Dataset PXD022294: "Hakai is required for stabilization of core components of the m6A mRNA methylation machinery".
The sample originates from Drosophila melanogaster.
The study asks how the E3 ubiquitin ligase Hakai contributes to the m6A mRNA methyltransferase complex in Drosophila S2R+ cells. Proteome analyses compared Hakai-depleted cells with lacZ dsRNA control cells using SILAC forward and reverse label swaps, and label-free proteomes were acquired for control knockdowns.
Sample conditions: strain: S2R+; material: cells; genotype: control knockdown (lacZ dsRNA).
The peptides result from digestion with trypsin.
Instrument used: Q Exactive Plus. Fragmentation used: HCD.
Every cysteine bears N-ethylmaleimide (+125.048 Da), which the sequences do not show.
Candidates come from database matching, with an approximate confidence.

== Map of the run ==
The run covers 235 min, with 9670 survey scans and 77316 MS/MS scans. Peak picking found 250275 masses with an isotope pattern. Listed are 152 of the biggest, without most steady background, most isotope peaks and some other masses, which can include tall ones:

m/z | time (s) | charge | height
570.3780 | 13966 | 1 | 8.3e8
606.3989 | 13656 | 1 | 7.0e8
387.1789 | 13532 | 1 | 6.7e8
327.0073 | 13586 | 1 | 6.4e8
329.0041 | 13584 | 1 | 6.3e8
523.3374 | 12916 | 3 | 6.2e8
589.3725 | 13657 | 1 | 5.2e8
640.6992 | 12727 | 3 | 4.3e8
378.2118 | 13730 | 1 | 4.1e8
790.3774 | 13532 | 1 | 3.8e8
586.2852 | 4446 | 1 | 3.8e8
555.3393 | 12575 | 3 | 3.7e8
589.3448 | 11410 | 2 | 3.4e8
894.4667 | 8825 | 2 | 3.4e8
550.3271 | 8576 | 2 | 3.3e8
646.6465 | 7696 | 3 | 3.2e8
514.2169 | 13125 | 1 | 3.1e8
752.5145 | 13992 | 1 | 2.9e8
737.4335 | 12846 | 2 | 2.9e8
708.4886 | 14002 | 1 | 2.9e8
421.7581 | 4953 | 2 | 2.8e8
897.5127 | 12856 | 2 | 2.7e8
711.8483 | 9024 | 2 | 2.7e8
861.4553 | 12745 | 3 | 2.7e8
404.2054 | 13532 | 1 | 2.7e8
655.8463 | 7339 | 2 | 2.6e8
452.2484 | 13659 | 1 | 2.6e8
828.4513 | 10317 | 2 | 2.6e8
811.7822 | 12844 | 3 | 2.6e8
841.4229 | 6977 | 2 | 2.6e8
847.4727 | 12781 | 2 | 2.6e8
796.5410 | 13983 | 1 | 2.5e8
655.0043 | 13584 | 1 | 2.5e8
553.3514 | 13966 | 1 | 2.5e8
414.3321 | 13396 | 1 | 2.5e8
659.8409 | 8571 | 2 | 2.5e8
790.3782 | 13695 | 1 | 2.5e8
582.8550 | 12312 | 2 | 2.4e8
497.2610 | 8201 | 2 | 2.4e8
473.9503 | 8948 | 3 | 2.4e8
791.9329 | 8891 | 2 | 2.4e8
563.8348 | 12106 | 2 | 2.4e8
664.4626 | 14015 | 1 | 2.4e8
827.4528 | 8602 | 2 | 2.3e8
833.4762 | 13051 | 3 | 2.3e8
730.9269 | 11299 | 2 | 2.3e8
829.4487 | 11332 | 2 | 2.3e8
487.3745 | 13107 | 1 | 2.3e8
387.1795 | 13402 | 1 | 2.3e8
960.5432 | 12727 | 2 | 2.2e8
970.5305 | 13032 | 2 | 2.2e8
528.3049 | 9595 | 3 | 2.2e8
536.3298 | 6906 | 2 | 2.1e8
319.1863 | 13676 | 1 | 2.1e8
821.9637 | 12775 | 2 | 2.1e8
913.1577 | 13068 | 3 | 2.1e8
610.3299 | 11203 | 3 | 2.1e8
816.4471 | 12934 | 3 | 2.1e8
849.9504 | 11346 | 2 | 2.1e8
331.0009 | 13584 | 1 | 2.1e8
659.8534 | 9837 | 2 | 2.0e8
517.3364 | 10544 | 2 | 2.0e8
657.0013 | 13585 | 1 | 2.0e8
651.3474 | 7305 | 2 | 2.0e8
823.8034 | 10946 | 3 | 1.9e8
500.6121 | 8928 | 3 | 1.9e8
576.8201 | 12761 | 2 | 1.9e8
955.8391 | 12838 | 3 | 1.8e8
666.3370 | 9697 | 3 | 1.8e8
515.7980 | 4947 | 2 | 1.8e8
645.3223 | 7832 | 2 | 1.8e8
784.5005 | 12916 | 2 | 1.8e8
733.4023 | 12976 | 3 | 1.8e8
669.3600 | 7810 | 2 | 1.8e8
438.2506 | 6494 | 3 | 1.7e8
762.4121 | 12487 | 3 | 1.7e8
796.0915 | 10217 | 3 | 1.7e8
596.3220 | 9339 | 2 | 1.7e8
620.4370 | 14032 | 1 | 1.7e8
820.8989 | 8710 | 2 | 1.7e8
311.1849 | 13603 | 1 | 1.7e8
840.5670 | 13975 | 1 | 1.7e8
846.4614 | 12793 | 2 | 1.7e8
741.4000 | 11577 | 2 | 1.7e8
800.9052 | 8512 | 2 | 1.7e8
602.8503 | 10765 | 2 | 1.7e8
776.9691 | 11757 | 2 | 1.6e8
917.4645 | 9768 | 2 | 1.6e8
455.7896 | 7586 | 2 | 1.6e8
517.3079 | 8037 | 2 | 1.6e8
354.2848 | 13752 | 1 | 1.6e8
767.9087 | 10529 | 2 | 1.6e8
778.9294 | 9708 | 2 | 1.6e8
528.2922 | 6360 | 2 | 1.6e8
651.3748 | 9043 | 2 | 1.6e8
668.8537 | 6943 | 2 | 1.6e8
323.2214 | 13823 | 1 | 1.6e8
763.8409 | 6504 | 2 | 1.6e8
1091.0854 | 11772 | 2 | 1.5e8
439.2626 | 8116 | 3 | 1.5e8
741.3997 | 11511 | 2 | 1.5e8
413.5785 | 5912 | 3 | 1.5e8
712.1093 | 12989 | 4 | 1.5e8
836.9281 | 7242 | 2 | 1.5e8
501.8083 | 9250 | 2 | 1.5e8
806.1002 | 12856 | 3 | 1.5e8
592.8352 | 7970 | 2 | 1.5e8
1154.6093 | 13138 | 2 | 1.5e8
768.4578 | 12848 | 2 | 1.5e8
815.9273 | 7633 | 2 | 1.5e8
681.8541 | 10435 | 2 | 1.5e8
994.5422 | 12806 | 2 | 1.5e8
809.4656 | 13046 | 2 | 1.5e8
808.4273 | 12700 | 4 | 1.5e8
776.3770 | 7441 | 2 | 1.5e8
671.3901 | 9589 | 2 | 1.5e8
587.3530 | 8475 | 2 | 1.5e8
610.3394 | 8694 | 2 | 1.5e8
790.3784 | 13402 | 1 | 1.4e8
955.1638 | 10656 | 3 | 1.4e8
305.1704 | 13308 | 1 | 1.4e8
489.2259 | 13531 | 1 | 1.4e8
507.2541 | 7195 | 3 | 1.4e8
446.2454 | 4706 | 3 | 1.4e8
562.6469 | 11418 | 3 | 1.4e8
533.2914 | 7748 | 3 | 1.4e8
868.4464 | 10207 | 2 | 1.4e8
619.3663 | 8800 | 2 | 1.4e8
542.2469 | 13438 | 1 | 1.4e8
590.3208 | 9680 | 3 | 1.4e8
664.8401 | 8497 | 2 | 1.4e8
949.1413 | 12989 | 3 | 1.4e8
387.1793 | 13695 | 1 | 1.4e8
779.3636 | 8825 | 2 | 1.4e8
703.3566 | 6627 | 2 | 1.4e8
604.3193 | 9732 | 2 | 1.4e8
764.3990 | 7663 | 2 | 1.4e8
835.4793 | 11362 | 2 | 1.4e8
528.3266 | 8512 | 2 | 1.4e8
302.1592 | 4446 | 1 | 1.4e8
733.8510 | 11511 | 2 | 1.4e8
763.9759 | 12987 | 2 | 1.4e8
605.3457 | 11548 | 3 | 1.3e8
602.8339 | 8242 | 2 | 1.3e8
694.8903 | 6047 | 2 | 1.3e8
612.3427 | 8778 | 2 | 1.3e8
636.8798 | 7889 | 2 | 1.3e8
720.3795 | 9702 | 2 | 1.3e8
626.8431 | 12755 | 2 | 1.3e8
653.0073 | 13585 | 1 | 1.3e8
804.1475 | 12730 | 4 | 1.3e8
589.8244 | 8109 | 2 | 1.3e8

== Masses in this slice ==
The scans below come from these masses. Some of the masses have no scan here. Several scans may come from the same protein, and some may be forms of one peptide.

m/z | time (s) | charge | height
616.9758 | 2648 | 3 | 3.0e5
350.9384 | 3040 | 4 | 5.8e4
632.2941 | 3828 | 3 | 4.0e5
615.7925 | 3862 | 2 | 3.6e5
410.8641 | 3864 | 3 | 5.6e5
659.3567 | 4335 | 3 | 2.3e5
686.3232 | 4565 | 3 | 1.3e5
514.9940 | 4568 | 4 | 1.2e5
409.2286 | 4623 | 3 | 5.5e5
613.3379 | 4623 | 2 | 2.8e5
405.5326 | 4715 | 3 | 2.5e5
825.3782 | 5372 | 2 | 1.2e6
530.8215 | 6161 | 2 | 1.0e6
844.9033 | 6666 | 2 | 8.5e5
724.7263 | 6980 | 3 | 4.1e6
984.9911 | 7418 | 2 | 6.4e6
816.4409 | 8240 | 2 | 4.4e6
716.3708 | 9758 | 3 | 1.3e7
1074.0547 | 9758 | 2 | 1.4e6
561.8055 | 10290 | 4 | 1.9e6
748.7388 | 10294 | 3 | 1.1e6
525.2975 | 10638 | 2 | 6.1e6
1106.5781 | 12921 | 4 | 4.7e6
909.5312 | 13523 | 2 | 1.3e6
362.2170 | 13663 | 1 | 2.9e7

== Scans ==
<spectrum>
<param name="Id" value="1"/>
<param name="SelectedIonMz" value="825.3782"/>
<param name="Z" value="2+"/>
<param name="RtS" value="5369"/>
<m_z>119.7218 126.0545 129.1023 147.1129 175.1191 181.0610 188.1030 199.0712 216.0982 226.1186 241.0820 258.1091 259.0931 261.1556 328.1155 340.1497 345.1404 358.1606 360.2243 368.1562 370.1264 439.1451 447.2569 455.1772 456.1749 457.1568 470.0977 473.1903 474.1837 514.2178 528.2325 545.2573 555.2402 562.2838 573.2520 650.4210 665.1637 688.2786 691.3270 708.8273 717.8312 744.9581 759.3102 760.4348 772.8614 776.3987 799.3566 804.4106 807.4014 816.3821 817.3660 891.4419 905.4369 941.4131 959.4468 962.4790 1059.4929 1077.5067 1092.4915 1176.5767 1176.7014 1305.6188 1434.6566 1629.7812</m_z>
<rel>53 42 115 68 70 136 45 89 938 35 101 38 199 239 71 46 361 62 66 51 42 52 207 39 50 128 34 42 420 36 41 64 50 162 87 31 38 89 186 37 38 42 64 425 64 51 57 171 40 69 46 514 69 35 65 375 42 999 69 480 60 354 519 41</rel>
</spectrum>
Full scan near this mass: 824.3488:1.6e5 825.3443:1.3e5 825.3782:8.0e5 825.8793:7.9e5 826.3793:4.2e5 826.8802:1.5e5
Matches:
1. SQEEVDASLEDSVNK	0.99
Source protein: Nibrin (nbs, Q9VT40)
Annotated peaks: y10 = 1077.5067 | b2 = 216.0982 | y13 = 1434.6566 | y8 = 891.4419 | y11 = 1176.5767 | b4 = 474.1837 | y9 = 962.4790 | b3 = 345.1404 | y12 = 1305.6188 | y2 = 261.1556 | y4 = 447.2569 | int(EE) = 259.0931 | y6 = 691.3270 | y7 = 804.4106 | y5 = 562.2838 | b4-17 = 457.1568 | y1-18 = 129.1023 | int(EE-18) = 241.0820 | b2-17 = 199.0712 | b6 = 688.2786 | b5 = 573.2520 | b3-17 = 328.1155 | y1 = 147.1129 | y3 = 360.2243 | y5-17 = 545.2573 | y14-18^2+ = 772.8614 | b7 = 759.3102 | int(EEV) = 358.1606 | b5-18 = 555.2402 | b4-18 = 456.1749 | int(EEV-18) = 340.1497 | a2 = 188.1030 | int(EEVD) = 473.1903 | y10-18 = 1059.4929 | int(QE) = 258.1091 | y13^2+ = 717.8312 | y13-18^2+ = 708.8273 | b9-18 = 941.4131

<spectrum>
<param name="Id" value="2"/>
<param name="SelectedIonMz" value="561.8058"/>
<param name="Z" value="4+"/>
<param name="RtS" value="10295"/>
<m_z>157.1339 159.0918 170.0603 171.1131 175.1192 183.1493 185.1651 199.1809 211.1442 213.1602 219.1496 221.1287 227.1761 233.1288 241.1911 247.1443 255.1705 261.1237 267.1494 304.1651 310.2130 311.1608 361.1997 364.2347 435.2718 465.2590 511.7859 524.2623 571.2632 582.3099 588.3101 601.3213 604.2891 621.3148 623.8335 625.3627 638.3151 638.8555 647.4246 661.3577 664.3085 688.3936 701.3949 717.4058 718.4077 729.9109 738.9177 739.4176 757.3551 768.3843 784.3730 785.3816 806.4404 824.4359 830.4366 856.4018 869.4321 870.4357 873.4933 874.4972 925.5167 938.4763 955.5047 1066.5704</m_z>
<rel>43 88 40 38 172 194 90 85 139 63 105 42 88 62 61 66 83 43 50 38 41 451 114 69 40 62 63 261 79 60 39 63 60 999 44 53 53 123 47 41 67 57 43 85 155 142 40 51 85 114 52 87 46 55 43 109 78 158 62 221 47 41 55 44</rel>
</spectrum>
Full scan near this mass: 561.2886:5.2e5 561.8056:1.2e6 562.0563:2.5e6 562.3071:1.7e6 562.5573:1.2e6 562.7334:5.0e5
Matches:
1. LLHAM(+15.99)LENKPIVTFPYWR	0.99
Source protein: Nibrin (nbs, Q9VT40)
Annotated peaks: y4 = 621.3148 | y4^2+ = 311.1608 | y3 = 524.2623 | int(PI-28) = 183.1493 | y1 = 175.1192 | b13-18^2+ = 729.9109 | int(PI) = 211.1442 | b11^2+ = 638.8555 | y2 = 361.1997 | y5 = 768.3843 | int(IV-28) = 185.1651 | immonium W = 159.0918 | b2 = 227.1761 | a2 = 199.1809 | y6 = 869.4321 | b3 = 364.2347 | int(IV) = 213.1602 | int(PY-28) = 233.1288 | y4-17 = 604.2891 | b5 = 582.3099 | b12^2+ = 688.3936 | b7 = 824.4359 | b13^2+ 13C = 739.4176 | b9 = 1066.5704 | int(PY) = 261.1237 | int(PIV) = 310.2130 | b8 = 938.4763 | b4 = 435.2718 | b13^2+ = 738.9177

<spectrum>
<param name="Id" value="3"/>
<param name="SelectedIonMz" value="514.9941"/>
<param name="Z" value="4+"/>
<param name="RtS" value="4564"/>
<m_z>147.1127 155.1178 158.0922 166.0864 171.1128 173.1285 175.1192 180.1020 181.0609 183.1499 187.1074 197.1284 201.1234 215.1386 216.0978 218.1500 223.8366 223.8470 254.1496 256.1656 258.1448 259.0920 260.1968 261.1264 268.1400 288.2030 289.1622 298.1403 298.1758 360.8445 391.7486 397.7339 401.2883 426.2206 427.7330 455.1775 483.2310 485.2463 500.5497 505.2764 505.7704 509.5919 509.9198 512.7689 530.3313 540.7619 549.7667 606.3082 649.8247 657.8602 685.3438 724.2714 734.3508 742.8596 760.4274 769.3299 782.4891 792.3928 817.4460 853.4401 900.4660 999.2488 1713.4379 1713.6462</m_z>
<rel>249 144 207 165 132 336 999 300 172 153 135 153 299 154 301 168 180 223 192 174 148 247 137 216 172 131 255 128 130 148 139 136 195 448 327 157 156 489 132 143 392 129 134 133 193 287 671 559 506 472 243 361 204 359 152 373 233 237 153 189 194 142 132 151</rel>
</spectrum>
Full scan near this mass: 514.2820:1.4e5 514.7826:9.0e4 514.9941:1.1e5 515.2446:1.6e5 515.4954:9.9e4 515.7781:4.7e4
Matches:
1. SQEEVDASLEDSVNKHGGR	0.99
Source protein: Nibrin (nbs, Q9VT40)
Annotated peaks: y1 = 175.1192 | y10^2+ = 549.7667 | y11^2+ = 606.3082 | y12^2+ = 649.8247 | y9^2+ = 485.2463 | y4 = 426.2206 | y14^2+ = 742.8596 | y8^2+ = 427.7330 | b2 = 216.0978 | y10-18^2+ = 540.7619 | y3 = 289.1622 | y13^2+ = 685.3438 | y15^2+ = 792.3928 | y1-17 = 158.0922 | y14-17^2+ = 734.3508

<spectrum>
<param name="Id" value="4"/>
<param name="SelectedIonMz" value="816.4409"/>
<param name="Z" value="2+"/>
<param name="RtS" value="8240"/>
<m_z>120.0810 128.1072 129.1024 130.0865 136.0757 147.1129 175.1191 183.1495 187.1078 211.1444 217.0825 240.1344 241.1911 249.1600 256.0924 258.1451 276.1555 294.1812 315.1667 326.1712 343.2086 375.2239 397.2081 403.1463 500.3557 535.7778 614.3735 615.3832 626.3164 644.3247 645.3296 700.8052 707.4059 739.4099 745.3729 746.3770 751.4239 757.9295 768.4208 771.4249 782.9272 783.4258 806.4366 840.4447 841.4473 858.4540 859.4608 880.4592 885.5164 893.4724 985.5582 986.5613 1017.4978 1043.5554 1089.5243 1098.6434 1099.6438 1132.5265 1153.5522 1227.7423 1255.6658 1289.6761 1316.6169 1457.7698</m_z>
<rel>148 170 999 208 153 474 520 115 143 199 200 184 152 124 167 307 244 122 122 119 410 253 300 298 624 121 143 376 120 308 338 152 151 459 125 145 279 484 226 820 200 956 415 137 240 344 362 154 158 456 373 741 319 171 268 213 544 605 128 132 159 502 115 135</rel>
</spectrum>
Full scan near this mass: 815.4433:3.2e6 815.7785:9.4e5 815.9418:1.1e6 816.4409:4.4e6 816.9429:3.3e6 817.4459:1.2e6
Matches:
1. SVRPAIDYDDIIVR	0.90
Source protein: LD43724p (Mink, Q9VC08)
Annotated peaks: y4 = 500.3557 | b10 = 1132.5265 | y1 = 175.1191 | y11 = 1289.6761 | b7 = 739.4099 | y7 = 893.4724 | b3 = 343.2086 | y5 = 615.3832 | b9 = 1017.4978 | int(PAID) = 397.2081 | immonium Y = 136.0757 | b2 = 187.1078 | b13 = 1457.7698

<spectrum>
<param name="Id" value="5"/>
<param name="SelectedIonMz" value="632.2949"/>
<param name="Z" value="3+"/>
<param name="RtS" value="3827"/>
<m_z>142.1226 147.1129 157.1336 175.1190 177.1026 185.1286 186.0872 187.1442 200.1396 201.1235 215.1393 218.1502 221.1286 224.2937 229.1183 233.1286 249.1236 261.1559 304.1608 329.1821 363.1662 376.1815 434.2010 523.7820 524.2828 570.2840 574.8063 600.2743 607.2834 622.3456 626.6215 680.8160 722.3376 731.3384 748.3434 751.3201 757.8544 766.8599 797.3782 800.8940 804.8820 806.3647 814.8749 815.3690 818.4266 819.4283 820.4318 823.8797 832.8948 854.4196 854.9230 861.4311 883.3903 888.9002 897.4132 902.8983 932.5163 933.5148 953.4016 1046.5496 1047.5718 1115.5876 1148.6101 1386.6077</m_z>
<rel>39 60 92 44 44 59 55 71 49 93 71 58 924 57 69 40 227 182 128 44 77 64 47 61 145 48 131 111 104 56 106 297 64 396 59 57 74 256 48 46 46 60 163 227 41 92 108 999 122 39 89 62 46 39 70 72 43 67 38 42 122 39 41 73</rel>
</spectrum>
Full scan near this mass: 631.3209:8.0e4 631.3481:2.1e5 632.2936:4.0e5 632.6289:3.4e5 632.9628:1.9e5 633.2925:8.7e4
Matches:
1. TFNATFSSRPADSHDNK	0.99
Source protein: LD43724p (Mink, Q9VC08)
Annotated peaks: y15^2+ = 823.8797 | a2 = 221.1286 | y13^2+ = 731.3384 | y12^2+ = 680.8160 | y14^2+ = 766.8599 | y15-17^2+ = 815.3690 | b2 = 249.1236 | y2 = 261.1559 | y15-18^2+ = 814.8749 | y5 = 600.2743 | p-17^3+ = 626.6215 | y11^2+ = 607.2834 | b3 = 363.1662 | y14-18^2+ = 757.8544 | y16^2+ = 897.4132 | y3 = 376.1815 | y13-18^2+ = 722.3376 | y1 = 147.1129 | int(NA) = 186.0872 | b4 = 434.2010 | y8 = 883.3903 | y16-17^2+ = 888.9002

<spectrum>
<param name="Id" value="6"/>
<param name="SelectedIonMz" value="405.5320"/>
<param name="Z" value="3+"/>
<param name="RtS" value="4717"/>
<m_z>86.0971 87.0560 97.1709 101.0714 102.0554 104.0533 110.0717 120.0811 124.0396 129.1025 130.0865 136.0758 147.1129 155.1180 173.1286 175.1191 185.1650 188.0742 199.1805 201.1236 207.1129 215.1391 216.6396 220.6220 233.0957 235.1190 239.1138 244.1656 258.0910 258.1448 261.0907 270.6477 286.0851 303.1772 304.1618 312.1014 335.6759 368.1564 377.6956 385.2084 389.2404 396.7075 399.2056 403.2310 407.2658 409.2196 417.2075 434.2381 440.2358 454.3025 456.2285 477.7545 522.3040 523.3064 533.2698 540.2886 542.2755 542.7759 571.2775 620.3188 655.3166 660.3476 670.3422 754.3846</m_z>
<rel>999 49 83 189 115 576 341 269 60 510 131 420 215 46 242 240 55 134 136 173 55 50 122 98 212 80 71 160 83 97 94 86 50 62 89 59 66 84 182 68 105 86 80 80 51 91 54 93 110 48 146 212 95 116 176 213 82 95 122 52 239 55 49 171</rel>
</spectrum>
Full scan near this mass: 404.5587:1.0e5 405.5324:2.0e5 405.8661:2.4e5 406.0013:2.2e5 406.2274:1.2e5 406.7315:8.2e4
Matches:
1. MESLVDHVER	0.99
Source protein: LD43724p (Mink, Q9VC08)
Annotated peaks: immonium L/I = 86.0971 | immonium M = 104.0533 | immonium H = 110.0717 | int(SL-28) = 173.1286 | y1 = 175.1191 | y5 = 655.3166 | y4 = 540.2886 | a2 = 233.0957 | y8^2+ = 477.7545 | y6^2+ = 377.6956 | y9-18^2+ = 533.2698 | int(SL) = 201.1236 | y6 = 754.3846 | immonium E = 102.0554 | y9^2+ 13C = 542.7759 | b2 = 261.0907 | y7^2+ = 434.2381 | y2 = 304.1618 | y4^2+ = 270.6477 | y9^2+ = 542.2755 | y3 = 403.2310
Probably mixed in: FRGVEAHNPNAYVMHAGR, 5+, precursor 406.00. Ions: y3 = 303.1772 | y4 = 440.2358 | y5 = 571.2775 | b6 = 660.3476 | y6 = 670.3422

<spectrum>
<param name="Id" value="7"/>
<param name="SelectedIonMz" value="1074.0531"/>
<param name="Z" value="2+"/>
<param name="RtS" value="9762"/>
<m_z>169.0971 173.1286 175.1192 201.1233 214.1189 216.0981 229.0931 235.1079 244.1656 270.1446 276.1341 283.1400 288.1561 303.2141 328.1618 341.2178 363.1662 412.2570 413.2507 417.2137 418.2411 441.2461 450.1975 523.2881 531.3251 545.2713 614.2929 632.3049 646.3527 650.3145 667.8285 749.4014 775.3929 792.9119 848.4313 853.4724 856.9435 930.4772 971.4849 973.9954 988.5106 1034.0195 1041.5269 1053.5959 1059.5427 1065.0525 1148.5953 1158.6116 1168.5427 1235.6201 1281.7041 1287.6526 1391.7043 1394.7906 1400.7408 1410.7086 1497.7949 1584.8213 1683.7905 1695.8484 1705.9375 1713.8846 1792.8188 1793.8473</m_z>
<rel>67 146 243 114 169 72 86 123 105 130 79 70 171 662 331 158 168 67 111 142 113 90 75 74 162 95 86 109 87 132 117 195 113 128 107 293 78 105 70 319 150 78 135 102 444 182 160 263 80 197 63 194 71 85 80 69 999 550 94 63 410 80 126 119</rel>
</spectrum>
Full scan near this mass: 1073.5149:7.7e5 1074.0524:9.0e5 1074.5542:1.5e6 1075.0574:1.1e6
Matches:
1. TVSFQSPIEVANVEDIDKR	0.99
Source protein: LD43724p (Mink, Q9VC08)
Annotated peaks: y13 = 1497.7949 | y2 = 303.2141 | y14 = 1584.8213 | y9 = 1059.5427 | y17^2+ = 973.9954 | y10 = 1158.6116 | y1 = 175.1192 | y13^2+ = 749.4014 | y11 = 1287.6526 | p-18^2+ = 1065.0525 | b3 = 288.1561 | int(NV) = 214.1189 | int(SFQ) = 363.1662 | y4 = 531.3251 | y8 = 988.5106 | a2 = 173.1286 | b4-18 = 417.2137 | y9-18 = 1041.5269 | b6 = 650.3145 | b3-18 = 270.1446 | y14^2+ = 792.9119 | int(SF) = 235.1079 | b2 = 201.1233 | y6 = 775.3929 | y3 = 418.2411 | b6-18 = 632.3049 | y15-17^2+ = 848.4313 | y16^2+ = 930.4772 | b5-18 = 545.2713 | y5 = 646.3527 | y12 = 1400.7408 | int(FQ) = 276.1341 | y15^2+ = 856.9435 | int(SFQS) = 450.1975 | int(QS) = 216.0981 | b9-18 = 971.4849 | y15-17 = 1695.8484

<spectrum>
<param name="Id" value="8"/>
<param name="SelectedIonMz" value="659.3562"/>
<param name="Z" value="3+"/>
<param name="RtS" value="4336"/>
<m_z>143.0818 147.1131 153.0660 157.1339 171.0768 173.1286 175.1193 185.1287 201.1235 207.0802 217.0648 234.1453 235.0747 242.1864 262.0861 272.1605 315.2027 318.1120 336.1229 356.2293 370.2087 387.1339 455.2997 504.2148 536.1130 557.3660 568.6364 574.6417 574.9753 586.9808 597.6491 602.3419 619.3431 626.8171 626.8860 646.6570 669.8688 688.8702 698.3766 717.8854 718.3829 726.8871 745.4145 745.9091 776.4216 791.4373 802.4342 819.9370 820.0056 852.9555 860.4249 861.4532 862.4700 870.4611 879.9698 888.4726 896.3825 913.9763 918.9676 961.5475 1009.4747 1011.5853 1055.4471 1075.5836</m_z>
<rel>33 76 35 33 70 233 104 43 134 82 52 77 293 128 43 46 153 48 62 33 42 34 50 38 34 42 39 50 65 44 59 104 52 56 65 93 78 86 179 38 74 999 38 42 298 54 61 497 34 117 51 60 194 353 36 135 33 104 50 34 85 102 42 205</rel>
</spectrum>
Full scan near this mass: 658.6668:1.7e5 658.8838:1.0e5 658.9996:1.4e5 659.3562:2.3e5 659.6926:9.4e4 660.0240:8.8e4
Matches:
1. SLATNITNQPADKHAVPAK	0.90
Source protein: Nibrin (nbs, Q9VT40)
Annotated peaks: a2 = 173.1286 | y3 = 315.2027 | y17^2+ = 888.4726 | b2 = 201.1235 | y16^2+ = 852.9555 | y13^2+ = 688.8702 | y1 = 147.1131 | y15^2+ = 802.4342 | b3 = 272.1605 | y14^2+ = 745.4145 | b17^2+ = 879.9698

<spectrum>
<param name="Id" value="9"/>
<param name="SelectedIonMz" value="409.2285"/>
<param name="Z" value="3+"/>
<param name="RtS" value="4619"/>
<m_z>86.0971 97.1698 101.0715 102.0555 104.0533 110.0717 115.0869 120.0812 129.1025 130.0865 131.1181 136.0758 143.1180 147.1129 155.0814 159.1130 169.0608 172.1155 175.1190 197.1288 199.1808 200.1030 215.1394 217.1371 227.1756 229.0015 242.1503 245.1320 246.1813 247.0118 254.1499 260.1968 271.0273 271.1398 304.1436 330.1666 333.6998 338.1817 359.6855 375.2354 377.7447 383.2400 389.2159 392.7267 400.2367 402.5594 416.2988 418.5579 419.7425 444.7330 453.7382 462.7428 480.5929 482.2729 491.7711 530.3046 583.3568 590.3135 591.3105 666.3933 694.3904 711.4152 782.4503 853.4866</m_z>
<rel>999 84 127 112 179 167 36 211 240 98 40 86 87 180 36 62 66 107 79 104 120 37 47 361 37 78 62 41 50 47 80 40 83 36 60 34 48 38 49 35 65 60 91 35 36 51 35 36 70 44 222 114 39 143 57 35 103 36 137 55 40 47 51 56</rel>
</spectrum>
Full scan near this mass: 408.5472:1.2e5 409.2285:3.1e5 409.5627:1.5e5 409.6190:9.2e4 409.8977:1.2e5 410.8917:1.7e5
Matches:
1. MLQAAQSIHVK	0.99
Source protein: Nibrin (nbs, Q9VT40)
Annotated peaks: immonium L/I = 86.0971 | a2 = 217.1371 | y1-18 = 129.1025 | y1 = 147.1129 | immonium M = 104.0533 | immonium H = 110.0717 | y9-18^2+ = 482.2729 | immonium Q = 101.0715 | y5 = 583.3568 | y1-17 = 130.0865 | int(LQ) = 242.1503 | y3 = 383.2400 | y8 = 853.4866 | y7 = 782.4503 | y2 = 246.1813 | y6 = 711.4152 | b2 = 245.1320 | y6-17 = 694.3904 | int(SIH) = 338.1817 | int(QA) = 200.1030 | int(QAA) = 271.1398

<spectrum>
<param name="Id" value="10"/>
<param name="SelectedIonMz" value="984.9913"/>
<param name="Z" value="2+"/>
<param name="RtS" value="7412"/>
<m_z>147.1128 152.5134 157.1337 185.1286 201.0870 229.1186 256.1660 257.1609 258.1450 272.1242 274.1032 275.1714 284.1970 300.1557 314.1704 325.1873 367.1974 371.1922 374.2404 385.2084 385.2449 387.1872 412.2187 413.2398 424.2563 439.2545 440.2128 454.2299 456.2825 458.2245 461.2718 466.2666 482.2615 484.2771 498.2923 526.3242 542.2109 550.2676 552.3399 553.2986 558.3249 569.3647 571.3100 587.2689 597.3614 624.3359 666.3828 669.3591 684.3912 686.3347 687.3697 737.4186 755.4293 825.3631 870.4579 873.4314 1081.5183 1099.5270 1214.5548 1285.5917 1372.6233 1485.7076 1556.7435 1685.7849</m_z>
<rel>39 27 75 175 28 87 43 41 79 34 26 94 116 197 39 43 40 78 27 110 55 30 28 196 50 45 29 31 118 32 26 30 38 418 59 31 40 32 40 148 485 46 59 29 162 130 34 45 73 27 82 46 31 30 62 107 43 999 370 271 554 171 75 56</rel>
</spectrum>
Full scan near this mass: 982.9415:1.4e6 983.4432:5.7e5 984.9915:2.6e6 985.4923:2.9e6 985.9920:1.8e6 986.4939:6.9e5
Matches:
1. AIVEALSADPEGEEPSVQK	0.99
Source protein: LD43724p (Mink, Q9VC08)
Annotated peaks: y10 = 1099.5270 | y13 = 1372.6233 | y5 = 558.3249 | b5 = 484.2771 | y11 = 1214.5548 | y12 = 1285.5917 | int(VEA) = 300.1557 | b4 = 413.2398 | b2 = 185.1286 | y14 = 1485.7076 | b6 = 597.3614 | a5 = 456.2825 | b3 = 284.1970 | y8 = 873.4314 | y2 = 275.1714 | int(VE) = 229.1186 | y6 = 687.3697 | y2-17 = 258.1450 | a2 = 157.1337 | y15 = 1556.7435 | b7 = 684.3912 | b9 = 870.4579 | y16 = 1685.7849 | a4 = 385.2449 | a6 = 569.3647 | b8-18 = 737.4186 | y6-18 = 669.3591 | y10-18 = 1081.5183 | y2-18 = 257.1609 | int(PEGEE) = 542.2109 | int(EAL) = 314.1704 | y1 = 147.1128 | b7-18 = 666.3828 | y10^2+ = 550.2676 | b8 = 755.4293 | b5-18 = 466.2666 | int(LSAD) = 387.1872 | int(EA) = 201.0870 | int(PSVQ) = 412.2187 | y3 = 374.2404 | y4 = 461.2718 | int(SAD) = 274.1032

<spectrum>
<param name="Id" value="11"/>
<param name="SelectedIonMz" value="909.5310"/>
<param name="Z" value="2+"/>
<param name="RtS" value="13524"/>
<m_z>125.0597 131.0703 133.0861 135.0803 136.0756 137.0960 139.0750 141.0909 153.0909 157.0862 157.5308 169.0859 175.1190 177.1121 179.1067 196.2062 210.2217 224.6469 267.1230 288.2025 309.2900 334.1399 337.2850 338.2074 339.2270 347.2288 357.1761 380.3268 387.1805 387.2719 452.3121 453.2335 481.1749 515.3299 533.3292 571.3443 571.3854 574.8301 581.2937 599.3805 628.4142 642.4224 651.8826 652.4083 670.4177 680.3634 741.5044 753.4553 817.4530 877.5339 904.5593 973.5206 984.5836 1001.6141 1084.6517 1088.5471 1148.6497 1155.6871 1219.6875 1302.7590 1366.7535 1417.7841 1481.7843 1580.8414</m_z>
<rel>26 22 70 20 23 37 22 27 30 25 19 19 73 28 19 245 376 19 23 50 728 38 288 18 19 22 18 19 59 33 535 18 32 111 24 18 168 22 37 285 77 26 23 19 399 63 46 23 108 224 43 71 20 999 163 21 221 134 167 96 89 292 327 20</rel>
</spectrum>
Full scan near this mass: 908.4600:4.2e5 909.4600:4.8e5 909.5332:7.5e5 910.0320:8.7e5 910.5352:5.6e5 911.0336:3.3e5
Matches: not identified

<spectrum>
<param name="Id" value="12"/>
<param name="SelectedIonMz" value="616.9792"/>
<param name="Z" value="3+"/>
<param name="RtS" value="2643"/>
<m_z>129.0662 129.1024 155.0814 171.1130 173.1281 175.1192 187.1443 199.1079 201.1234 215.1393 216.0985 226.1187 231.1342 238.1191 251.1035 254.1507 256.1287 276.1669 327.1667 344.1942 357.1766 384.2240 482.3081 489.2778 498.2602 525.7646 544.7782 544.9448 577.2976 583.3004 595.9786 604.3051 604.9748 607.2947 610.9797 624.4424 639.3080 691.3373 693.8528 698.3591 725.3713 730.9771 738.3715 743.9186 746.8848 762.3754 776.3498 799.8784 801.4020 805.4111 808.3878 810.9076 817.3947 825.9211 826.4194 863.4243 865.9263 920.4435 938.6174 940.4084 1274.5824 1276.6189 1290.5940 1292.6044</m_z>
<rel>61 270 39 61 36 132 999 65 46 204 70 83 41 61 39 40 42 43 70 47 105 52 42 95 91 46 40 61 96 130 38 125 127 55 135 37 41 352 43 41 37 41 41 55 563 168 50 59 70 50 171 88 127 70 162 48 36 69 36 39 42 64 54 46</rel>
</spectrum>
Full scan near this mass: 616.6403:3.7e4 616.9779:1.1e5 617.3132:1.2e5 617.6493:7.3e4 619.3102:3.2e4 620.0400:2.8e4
Matches:
1. TPGTPGHLSQNTETPRR	0.75
Source protein: LD43724p (Mink, Q9VC08), if the peptide is right
Annotated peaks: y13^2+ = 746.8848 | p-18^3+ = 610.9797 | y1 = 175.1192 | y16^3+ = 583.3004 | b4 = 357.1766 | y15^2+ = 825.9211 | b2 = 199.1079 | b3-18 = 238.1191 | a2 = 171.1130 | b3 = 256.1287 | y13-17^2+ = 738.3715 | y12^2+ = 698.3591 | y9^2+ = 544.7782 | y16-17^2+ = 865.9263

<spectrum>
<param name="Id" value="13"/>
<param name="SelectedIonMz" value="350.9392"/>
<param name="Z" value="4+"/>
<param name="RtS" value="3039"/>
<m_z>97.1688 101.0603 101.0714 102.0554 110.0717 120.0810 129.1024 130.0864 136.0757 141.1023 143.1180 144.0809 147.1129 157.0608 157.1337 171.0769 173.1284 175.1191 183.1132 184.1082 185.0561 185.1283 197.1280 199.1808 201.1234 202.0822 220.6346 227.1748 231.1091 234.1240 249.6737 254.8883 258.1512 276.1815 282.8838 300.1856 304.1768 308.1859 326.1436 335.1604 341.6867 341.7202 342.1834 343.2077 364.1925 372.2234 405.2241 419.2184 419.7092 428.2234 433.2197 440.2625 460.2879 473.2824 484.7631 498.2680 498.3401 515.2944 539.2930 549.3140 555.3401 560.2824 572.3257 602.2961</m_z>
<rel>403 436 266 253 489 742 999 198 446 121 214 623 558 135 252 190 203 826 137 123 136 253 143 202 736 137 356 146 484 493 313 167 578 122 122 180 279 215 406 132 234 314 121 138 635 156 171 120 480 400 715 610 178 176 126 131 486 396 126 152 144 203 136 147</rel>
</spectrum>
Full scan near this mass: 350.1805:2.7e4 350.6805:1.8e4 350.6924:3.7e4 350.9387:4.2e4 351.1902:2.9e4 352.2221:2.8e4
Matches:
1. RFELQMQHRR	0.75
Source protein: LD43724p (Mink, Q9VC08), if the peptide is right
Annotated peaks: y1 = 175.1191 | immonium F = 120.0810 | b3 = 433.2197 | y5^2+ = 364.1925 | b2-17^2+ = 144.0809 | immonium H = 110.0717 | y6-17^2+ = 419.7092 | y6^2+ = 428.2234 | b2 = 304.1768 | immonium Q = 101.0714 | immonium E = 102.0554 | a3 = 405.2241 | y7^2+ = 484.7631 | a2 = 276.1815

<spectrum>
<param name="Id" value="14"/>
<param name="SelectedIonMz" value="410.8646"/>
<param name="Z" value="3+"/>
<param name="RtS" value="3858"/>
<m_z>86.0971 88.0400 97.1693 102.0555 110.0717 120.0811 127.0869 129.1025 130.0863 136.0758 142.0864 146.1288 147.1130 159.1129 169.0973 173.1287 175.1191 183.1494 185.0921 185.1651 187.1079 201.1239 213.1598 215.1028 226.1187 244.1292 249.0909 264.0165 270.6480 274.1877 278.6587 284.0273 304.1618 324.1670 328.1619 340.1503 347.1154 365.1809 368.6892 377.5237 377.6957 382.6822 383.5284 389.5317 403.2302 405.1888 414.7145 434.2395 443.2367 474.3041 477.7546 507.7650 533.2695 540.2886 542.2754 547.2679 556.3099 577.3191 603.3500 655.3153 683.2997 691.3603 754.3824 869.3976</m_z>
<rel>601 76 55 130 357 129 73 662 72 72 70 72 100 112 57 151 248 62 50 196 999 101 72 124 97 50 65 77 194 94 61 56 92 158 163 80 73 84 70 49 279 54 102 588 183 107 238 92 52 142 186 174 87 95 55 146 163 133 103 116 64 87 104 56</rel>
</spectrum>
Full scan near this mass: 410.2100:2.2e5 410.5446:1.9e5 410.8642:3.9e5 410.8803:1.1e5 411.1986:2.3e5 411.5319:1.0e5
Relative to scan 6, the neutral mass is about 16.00 Da heavier. Shared peaks include scan 6's y4, y4^2+, y5, y6, y6^2+, y7^2+, y8^2+ and y9^2+.
Matches:
1. M(+15.99)ESLVDHVER	0.99
Source protein: LD43724p (Mink, Q9VC08)
Annotated peaks: immonium L/I = 86.0971 | p-64^3+ = 389.5317 | immonium H = 110.0717 | y6^2+ = 377.6957 | y1 = 175.1191 | y4^2+ = 270.6480 | y8^2+ = 477.7546 | y3 = 403.2302 | y5^2+ = 328.1619 | immonium E = 102.0555 | y5 = 655.3153 | p-17^3+ = 405.1888 | y6 = 754.3824 | y4 = 540.2886 | y2 = 304.1618 | y7^2+ = 434.2395 | y9-18^2+ = 533.2695 | immonium D = 88.0400 | y6-18^2+ = 368.6892 | a2 = 249.0909 | y9^2+ = 542.2754

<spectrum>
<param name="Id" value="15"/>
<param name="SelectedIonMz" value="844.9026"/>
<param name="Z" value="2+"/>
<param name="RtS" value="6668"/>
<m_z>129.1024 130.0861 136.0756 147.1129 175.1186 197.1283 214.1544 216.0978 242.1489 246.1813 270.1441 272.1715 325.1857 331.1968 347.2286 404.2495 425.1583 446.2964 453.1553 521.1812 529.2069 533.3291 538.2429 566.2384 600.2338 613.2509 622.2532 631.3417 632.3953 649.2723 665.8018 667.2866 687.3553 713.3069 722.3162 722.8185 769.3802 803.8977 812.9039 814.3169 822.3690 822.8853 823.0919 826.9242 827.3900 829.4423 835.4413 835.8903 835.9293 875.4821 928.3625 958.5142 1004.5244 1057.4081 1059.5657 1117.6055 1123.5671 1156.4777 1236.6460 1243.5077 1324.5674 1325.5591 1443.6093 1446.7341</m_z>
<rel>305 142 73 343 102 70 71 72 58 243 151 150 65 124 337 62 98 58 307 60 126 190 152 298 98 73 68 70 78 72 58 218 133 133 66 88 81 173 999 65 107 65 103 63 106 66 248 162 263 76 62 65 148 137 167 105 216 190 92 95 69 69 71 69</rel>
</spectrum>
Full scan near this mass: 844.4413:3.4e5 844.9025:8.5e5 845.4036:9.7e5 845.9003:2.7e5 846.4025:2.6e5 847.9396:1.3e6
Matches:
1. CSHLTM(+15.99)NEVSVTVK	0.99
Source protein: Nibrin (nbs, Q9VT40)
Annotated peaks: p-64^2+ = 812.9039 | y1 = 147.1129 | y3 = 347.2286 | b3 = 453.1553 | y1-18 = 129.1024 | b4 = 566.2384 | y2 = 246.1813 | b5 = 667.2866 | y10 = 1123.5671 | y5 = 533.3291 | b9 = 1156.4777 | y10-64 = 1059.5657 | p-18^2+ = 835.8903 | a4 = 538.2429 | y1-17 = 130.0861 | b8 = 1057.4081 | y12^2+ = 687.3553 | b12-18^2+ = 713.3069 | b8^2+ = 529.2069 | a3 = 425.1583 | b10 = 1243.5077 | y11 = 1236.6460 | b12^2+ 13C = 722.8185 | y6 = 632.3953 | y8 = 875.4821 | b10-18^2+ = 613.2509 | b5-18 = 649.2723 | b12 = 1443.6093 | b11-17 = 1325.5591 | b11-18 = 1324.5674 | b10^2+ = 622.2532 | b12^2+ = 722.3162 | y9-64 = 958.5142 | b6 = 814.3169 | b7 = 928.3625 | y4 = 446.2964
Probably mixed in: QLEAELAESAELKEK, 2+, precursor 844.44. Ions: b2 = 242.1489 | y3 = 404.2495 | y9 = 1004.5244 | y10 = 1117.6055 | y13 = 1446.7341

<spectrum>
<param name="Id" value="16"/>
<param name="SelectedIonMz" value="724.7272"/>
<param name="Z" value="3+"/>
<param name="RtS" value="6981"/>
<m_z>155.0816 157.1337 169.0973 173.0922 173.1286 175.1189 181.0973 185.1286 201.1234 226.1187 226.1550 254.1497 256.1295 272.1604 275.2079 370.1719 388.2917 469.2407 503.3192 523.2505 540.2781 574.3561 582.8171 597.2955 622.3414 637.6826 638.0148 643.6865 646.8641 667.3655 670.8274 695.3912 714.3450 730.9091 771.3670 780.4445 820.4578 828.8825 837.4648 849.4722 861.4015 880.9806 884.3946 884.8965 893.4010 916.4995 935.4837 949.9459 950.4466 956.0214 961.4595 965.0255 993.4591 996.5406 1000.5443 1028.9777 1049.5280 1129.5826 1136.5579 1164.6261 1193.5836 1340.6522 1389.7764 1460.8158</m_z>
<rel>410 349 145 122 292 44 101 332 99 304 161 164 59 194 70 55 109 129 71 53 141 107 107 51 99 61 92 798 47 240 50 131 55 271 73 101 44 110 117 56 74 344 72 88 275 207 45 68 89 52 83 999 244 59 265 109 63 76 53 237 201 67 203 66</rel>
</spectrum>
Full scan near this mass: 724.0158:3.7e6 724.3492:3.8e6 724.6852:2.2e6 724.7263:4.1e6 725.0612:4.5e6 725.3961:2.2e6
Matches:
1. ATAPASNVAPKPAFNLSTSTVK	0.99
Source protein: LD43724p (Mink, Q9VC08)
Annotated peaks: y19^2+ = 965.0255 | y19^3+ = 643.6865 | b2-18 = 155.0816 | y17^2+ = 880.9806 | b3-18 = 226.1187 | int(LS-28) = 173.1286 | y14^2+ = 730.9091 | y20^2+ = 1000.5443 | y20^3+ = 667.3655 | y11 = 1164.6261 | y18^2+ = 916.4995 | y13 = 1389.7764 | int(PK) = 226.1550 | int(AP) = 169.0973 | int(PASNVA) = 540.2781 | y13^2+ = 695.3912 | int(PASNV) = 469.2407 | b2 = 173.0922 | y16^2+ = 837.4648 | y11^2+ = 582.8171 | y15^2+ = 780.4445 | y6 = 622.3414 | int(LS) = 201.1234 | y14 = 1460.8158 | y9 = 996.5406 | int(PAS) = 256.1295 | y8 = 849.4722 | int(PASN) = 370.1719 | y19-18^2+ = 956.0214 | y12^2+ = 646.8641
Probably mixed in: LASIEDNSFGSNDM(+15.99)VADLKK, 3+, precursor 724.02. Ions: b2 = 185.1286 | b3 = 272.1604 | y2 = 275.2079 | y3 = 388.2917 | y4 = 503.3192 | y5 = 574.3561 | y7 = 820.4578 | y8 = 935.4837 | y9 = 1049.5280 | y10 = 1136.5579 | y11 = 1193.5836 | y12 = 1340.6522

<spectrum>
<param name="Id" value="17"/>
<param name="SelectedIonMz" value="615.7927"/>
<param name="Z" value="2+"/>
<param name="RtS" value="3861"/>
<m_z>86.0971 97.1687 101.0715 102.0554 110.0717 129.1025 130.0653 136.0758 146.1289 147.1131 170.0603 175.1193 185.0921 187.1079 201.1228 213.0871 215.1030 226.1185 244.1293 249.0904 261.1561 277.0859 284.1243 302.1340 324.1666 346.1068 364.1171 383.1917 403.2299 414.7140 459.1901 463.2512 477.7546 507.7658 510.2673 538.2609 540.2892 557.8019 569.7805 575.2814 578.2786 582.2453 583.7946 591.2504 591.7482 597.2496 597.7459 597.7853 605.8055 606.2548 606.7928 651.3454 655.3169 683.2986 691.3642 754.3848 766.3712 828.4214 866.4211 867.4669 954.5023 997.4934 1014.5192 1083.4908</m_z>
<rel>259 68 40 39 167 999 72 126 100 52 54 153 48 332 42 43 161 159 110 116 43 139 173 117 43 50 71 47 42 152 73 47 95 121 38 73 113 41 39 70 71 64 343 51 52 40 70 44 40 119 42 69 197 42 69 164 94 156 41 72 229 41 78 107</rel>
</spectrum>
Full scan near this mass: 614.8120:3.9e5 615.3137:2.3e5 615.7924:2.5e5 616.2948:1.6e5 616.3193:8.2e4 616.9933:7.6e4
Same neutral mass as scan 14, at another charge and at about the same time. Shared peaks include scan 14's y1, y3, y4, y5, y6 and y8^2+.
Matches:
1. M(+15.99)ESLVDHVER	0.99
Source protein: LD43724p (Mink, Q9VC08)
Annotated peaks: p-64^2+ = 583.7946 | immonium L/I = 86.0971 | y8 = 954.5023 | y5 = 655.3169 | immonium H = 110.0717 | y6 = 754.3848 | y1 = 175.1193 | b2 = 277.0859 | a2 = 249.0904 | y4 = 540.2892 | y8^2+ = 477.7546 | b4-18 = 459.1901 | y7 = 867.4669 | b3 = 364.1171 | b3-18 = 346.1068 | b2-64 = 213.0871 | y3 = 403.2299 | p-18^2+ = 606.7928 | immonium E = 102.0554

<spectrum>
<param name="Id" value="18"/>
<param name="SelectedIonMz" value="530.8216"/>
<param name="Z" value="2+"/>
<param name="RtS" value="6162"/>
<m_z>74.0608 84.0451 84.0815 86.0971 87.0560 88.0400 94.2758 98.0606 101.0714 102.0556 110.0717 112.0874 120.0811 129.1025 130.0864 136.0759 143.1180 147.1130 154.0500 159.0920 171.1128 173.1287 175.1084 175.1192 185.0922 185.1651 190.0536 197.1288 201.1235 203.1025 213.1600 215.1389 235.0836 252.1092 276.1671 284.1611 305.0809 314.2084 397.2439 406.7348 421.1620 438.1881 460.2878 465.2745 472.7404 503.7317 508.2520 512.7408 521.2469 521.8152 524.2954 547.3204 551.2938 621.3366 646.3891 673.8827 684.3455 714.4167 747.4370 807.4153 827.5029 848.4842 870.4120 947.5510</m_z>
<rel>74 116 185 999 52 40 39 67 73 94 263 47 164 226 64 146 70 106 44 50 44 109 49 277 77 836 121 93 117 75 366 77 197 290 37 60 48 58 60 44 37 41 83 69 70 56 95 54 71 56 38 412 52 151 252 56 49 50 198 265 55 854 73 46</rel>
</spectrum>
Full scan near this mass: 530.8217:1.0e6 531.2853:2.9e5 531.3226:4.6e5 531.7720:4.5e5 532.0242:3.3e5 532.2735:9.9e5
Matches:
1. LVTTVSALTR	0.99
Source protein: Nibrin (nbs, Q9VT40)
Annotated peaks: immonium L/I = 86.0971 | y8 = 848.4842 | a2 = 185.1651 | y5 = 547.3204 | b2 = 213.1600 | y1 = 175.1192 | y6 = 646.3891 | y7 = 747.4370 | int(VT) = 201.1235 | int(VT-28) = 173.1287 | int(LT-18) = 197.1288 | y4 = 460.2878 | int(TT-18) = 185.0922 | int(LT) = 215.1389 | int(TT) = 203.1025 | immonium T = 74.0608 | y9-18^2+ = 465.2745 | b4-18 = 397.2439 | b3 = 314.2084 | p-18^2+ = 521.8152 | int(TT-28) = 175.1084 | immonium R-17 = 112.0874 | y9 = 947.5510 | y2 = 276.1671

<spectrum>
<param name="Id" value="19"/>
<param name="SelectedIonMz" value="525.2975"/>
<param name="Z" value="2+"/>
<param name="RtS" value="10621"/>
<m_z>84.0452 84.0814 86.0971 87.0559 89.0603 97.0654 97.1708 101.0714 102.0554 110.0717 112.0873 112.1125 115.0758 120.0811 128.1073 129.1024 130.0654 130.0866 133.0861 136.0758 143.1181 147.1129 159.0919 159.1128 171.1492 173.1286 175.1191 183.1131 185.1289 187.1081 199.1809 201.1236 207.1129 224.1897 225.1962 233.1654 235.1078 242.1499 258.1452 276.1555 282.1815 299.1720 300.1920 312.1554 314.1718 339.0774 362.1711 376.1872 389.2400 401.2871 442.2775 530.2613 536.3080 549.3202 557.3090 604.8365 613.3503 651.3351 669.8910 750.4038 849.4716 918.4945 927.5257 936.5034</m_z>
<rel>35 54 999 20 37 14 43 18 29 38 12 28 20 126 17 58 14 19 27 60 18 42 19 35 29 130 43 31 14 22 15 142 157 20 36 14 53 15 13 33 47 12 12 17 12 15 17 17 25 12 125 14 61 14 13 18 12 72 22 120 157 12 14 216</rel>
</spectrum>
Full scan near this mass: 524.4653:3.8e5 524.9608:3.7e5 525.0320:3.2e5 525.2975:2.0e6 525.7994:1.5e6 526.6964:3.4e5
Matches:
1. ISVVDFLEK	0.99
Source protein: Nibrin (nbs, Q9VT40)
Annotated peaks: immonium L/I = 86.0971 | y8 = 936.5034 | y7 = 849.4716 | b2 = 201.1236 | a2 = 173.1286 | immonium F = 120.0811 | y6 = 750.4038 | y5 = 651.3351 | y4 = 536.3080 | y1-18 = 129.1024 | immonium K-17 = 84.0814 | b3-18 = 282.1815 | y1 = 147.1129 | immonium E-18 = 84.0452 | int(SV-28) = 159.1128 | y2 = 276.1555 | b2-18 = 183.1131 | immonium E = 102.0554 | y3 = 389.2400 | int(SV) = 187.1081 | y1-17 = 130.0866 | int(VDF) = 362.1711 | int(DFL) = 376.1872 | y2-18 = 258.1452 | b3 = 300.1920 | int(VVD) = 314.1718 | y8-18 = 918.4945

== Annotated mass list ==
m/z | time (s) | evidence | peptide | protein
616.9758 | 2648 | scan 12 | TPGTPGHLSQNTETPRR (uncertain) | Mink, if the peptide is right
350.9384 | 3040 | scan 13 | RFELQMQHRR (uncertain) | Mink, if the peptide is right
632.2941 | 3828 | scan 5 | TFNATFSSRPADSHDNK | Mink
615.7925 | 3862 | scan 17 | M(+15.99)ESLVDHVER | Mink
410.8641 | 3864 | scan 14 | M(+15.99)ESLVDHVER | Mink
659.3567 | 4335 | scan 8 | SLATNITNQPADKHAVPAK | nbs
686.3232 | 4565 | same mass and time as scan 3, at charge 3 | SQEEVDASLEDSVNKHGGR | nbs
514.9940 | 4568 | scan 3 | SQEEVDASLEDSVNKHGGR | nbs
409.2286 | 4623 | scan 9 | MLQAAQSIHVK | nbs
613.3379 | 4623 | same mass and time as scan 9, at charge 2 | MLQAAQSIHVK | nbs
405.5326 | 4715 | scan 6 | MESLVDHVER | Mink
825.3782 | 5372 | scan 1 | SQEEVDASLEDSVNK | nbs
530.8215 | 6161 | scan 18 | LVTTVSALTR | nbs
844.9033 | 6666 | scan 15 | CSHLTM(+15.99)NEVSVTVK | nbs
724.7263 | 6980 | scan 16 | ATAPASNVAPKPAFNLSTSTVK | Mink
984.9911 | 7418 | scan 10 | AIVEALSADPEGEEPSVQK | Mink
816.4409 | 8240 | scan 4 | SVRPAIDYDDIIVR | Mink
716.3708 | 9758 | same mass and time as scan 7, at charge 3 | TVSFQSPIEVANVEDIDKR | Mink
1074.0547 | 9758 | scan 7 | TVSFQSPIEVANVEDIDKR | Mink
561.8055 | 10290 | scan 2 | LLHAM(+15.99)LENKPIVTFPYWR | nbs
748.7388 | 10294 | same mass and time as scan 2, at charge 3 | LLHAM(+15.99)LENKPIVTFPYWR | nbs
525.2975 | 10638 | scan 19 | ISVVDFLEK | nbs
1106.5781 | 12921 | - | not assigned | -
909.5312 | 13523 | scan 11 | not assigned | -
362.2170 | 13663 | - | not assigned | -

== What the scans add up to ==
- Scans 1, 2, 3, 8, 9, 15, 18 and 19: 8 peptides of Nibrin (nbs, Q9VT40). These scans cover residues 110-119, 144-175, 177-187, 522-540, 586-594 and 766-784 of its 818 residues.
- Scans 4, 5, 6, 7, 10, 14, 16 and 17: 6 peptides of LD43724p (Mink, Q9VC08). These scans cover residues 89-102, 107-125, 504-522, 590-599 and 667-705 of its 754 residues. Scans 12 and 13 may belong here too.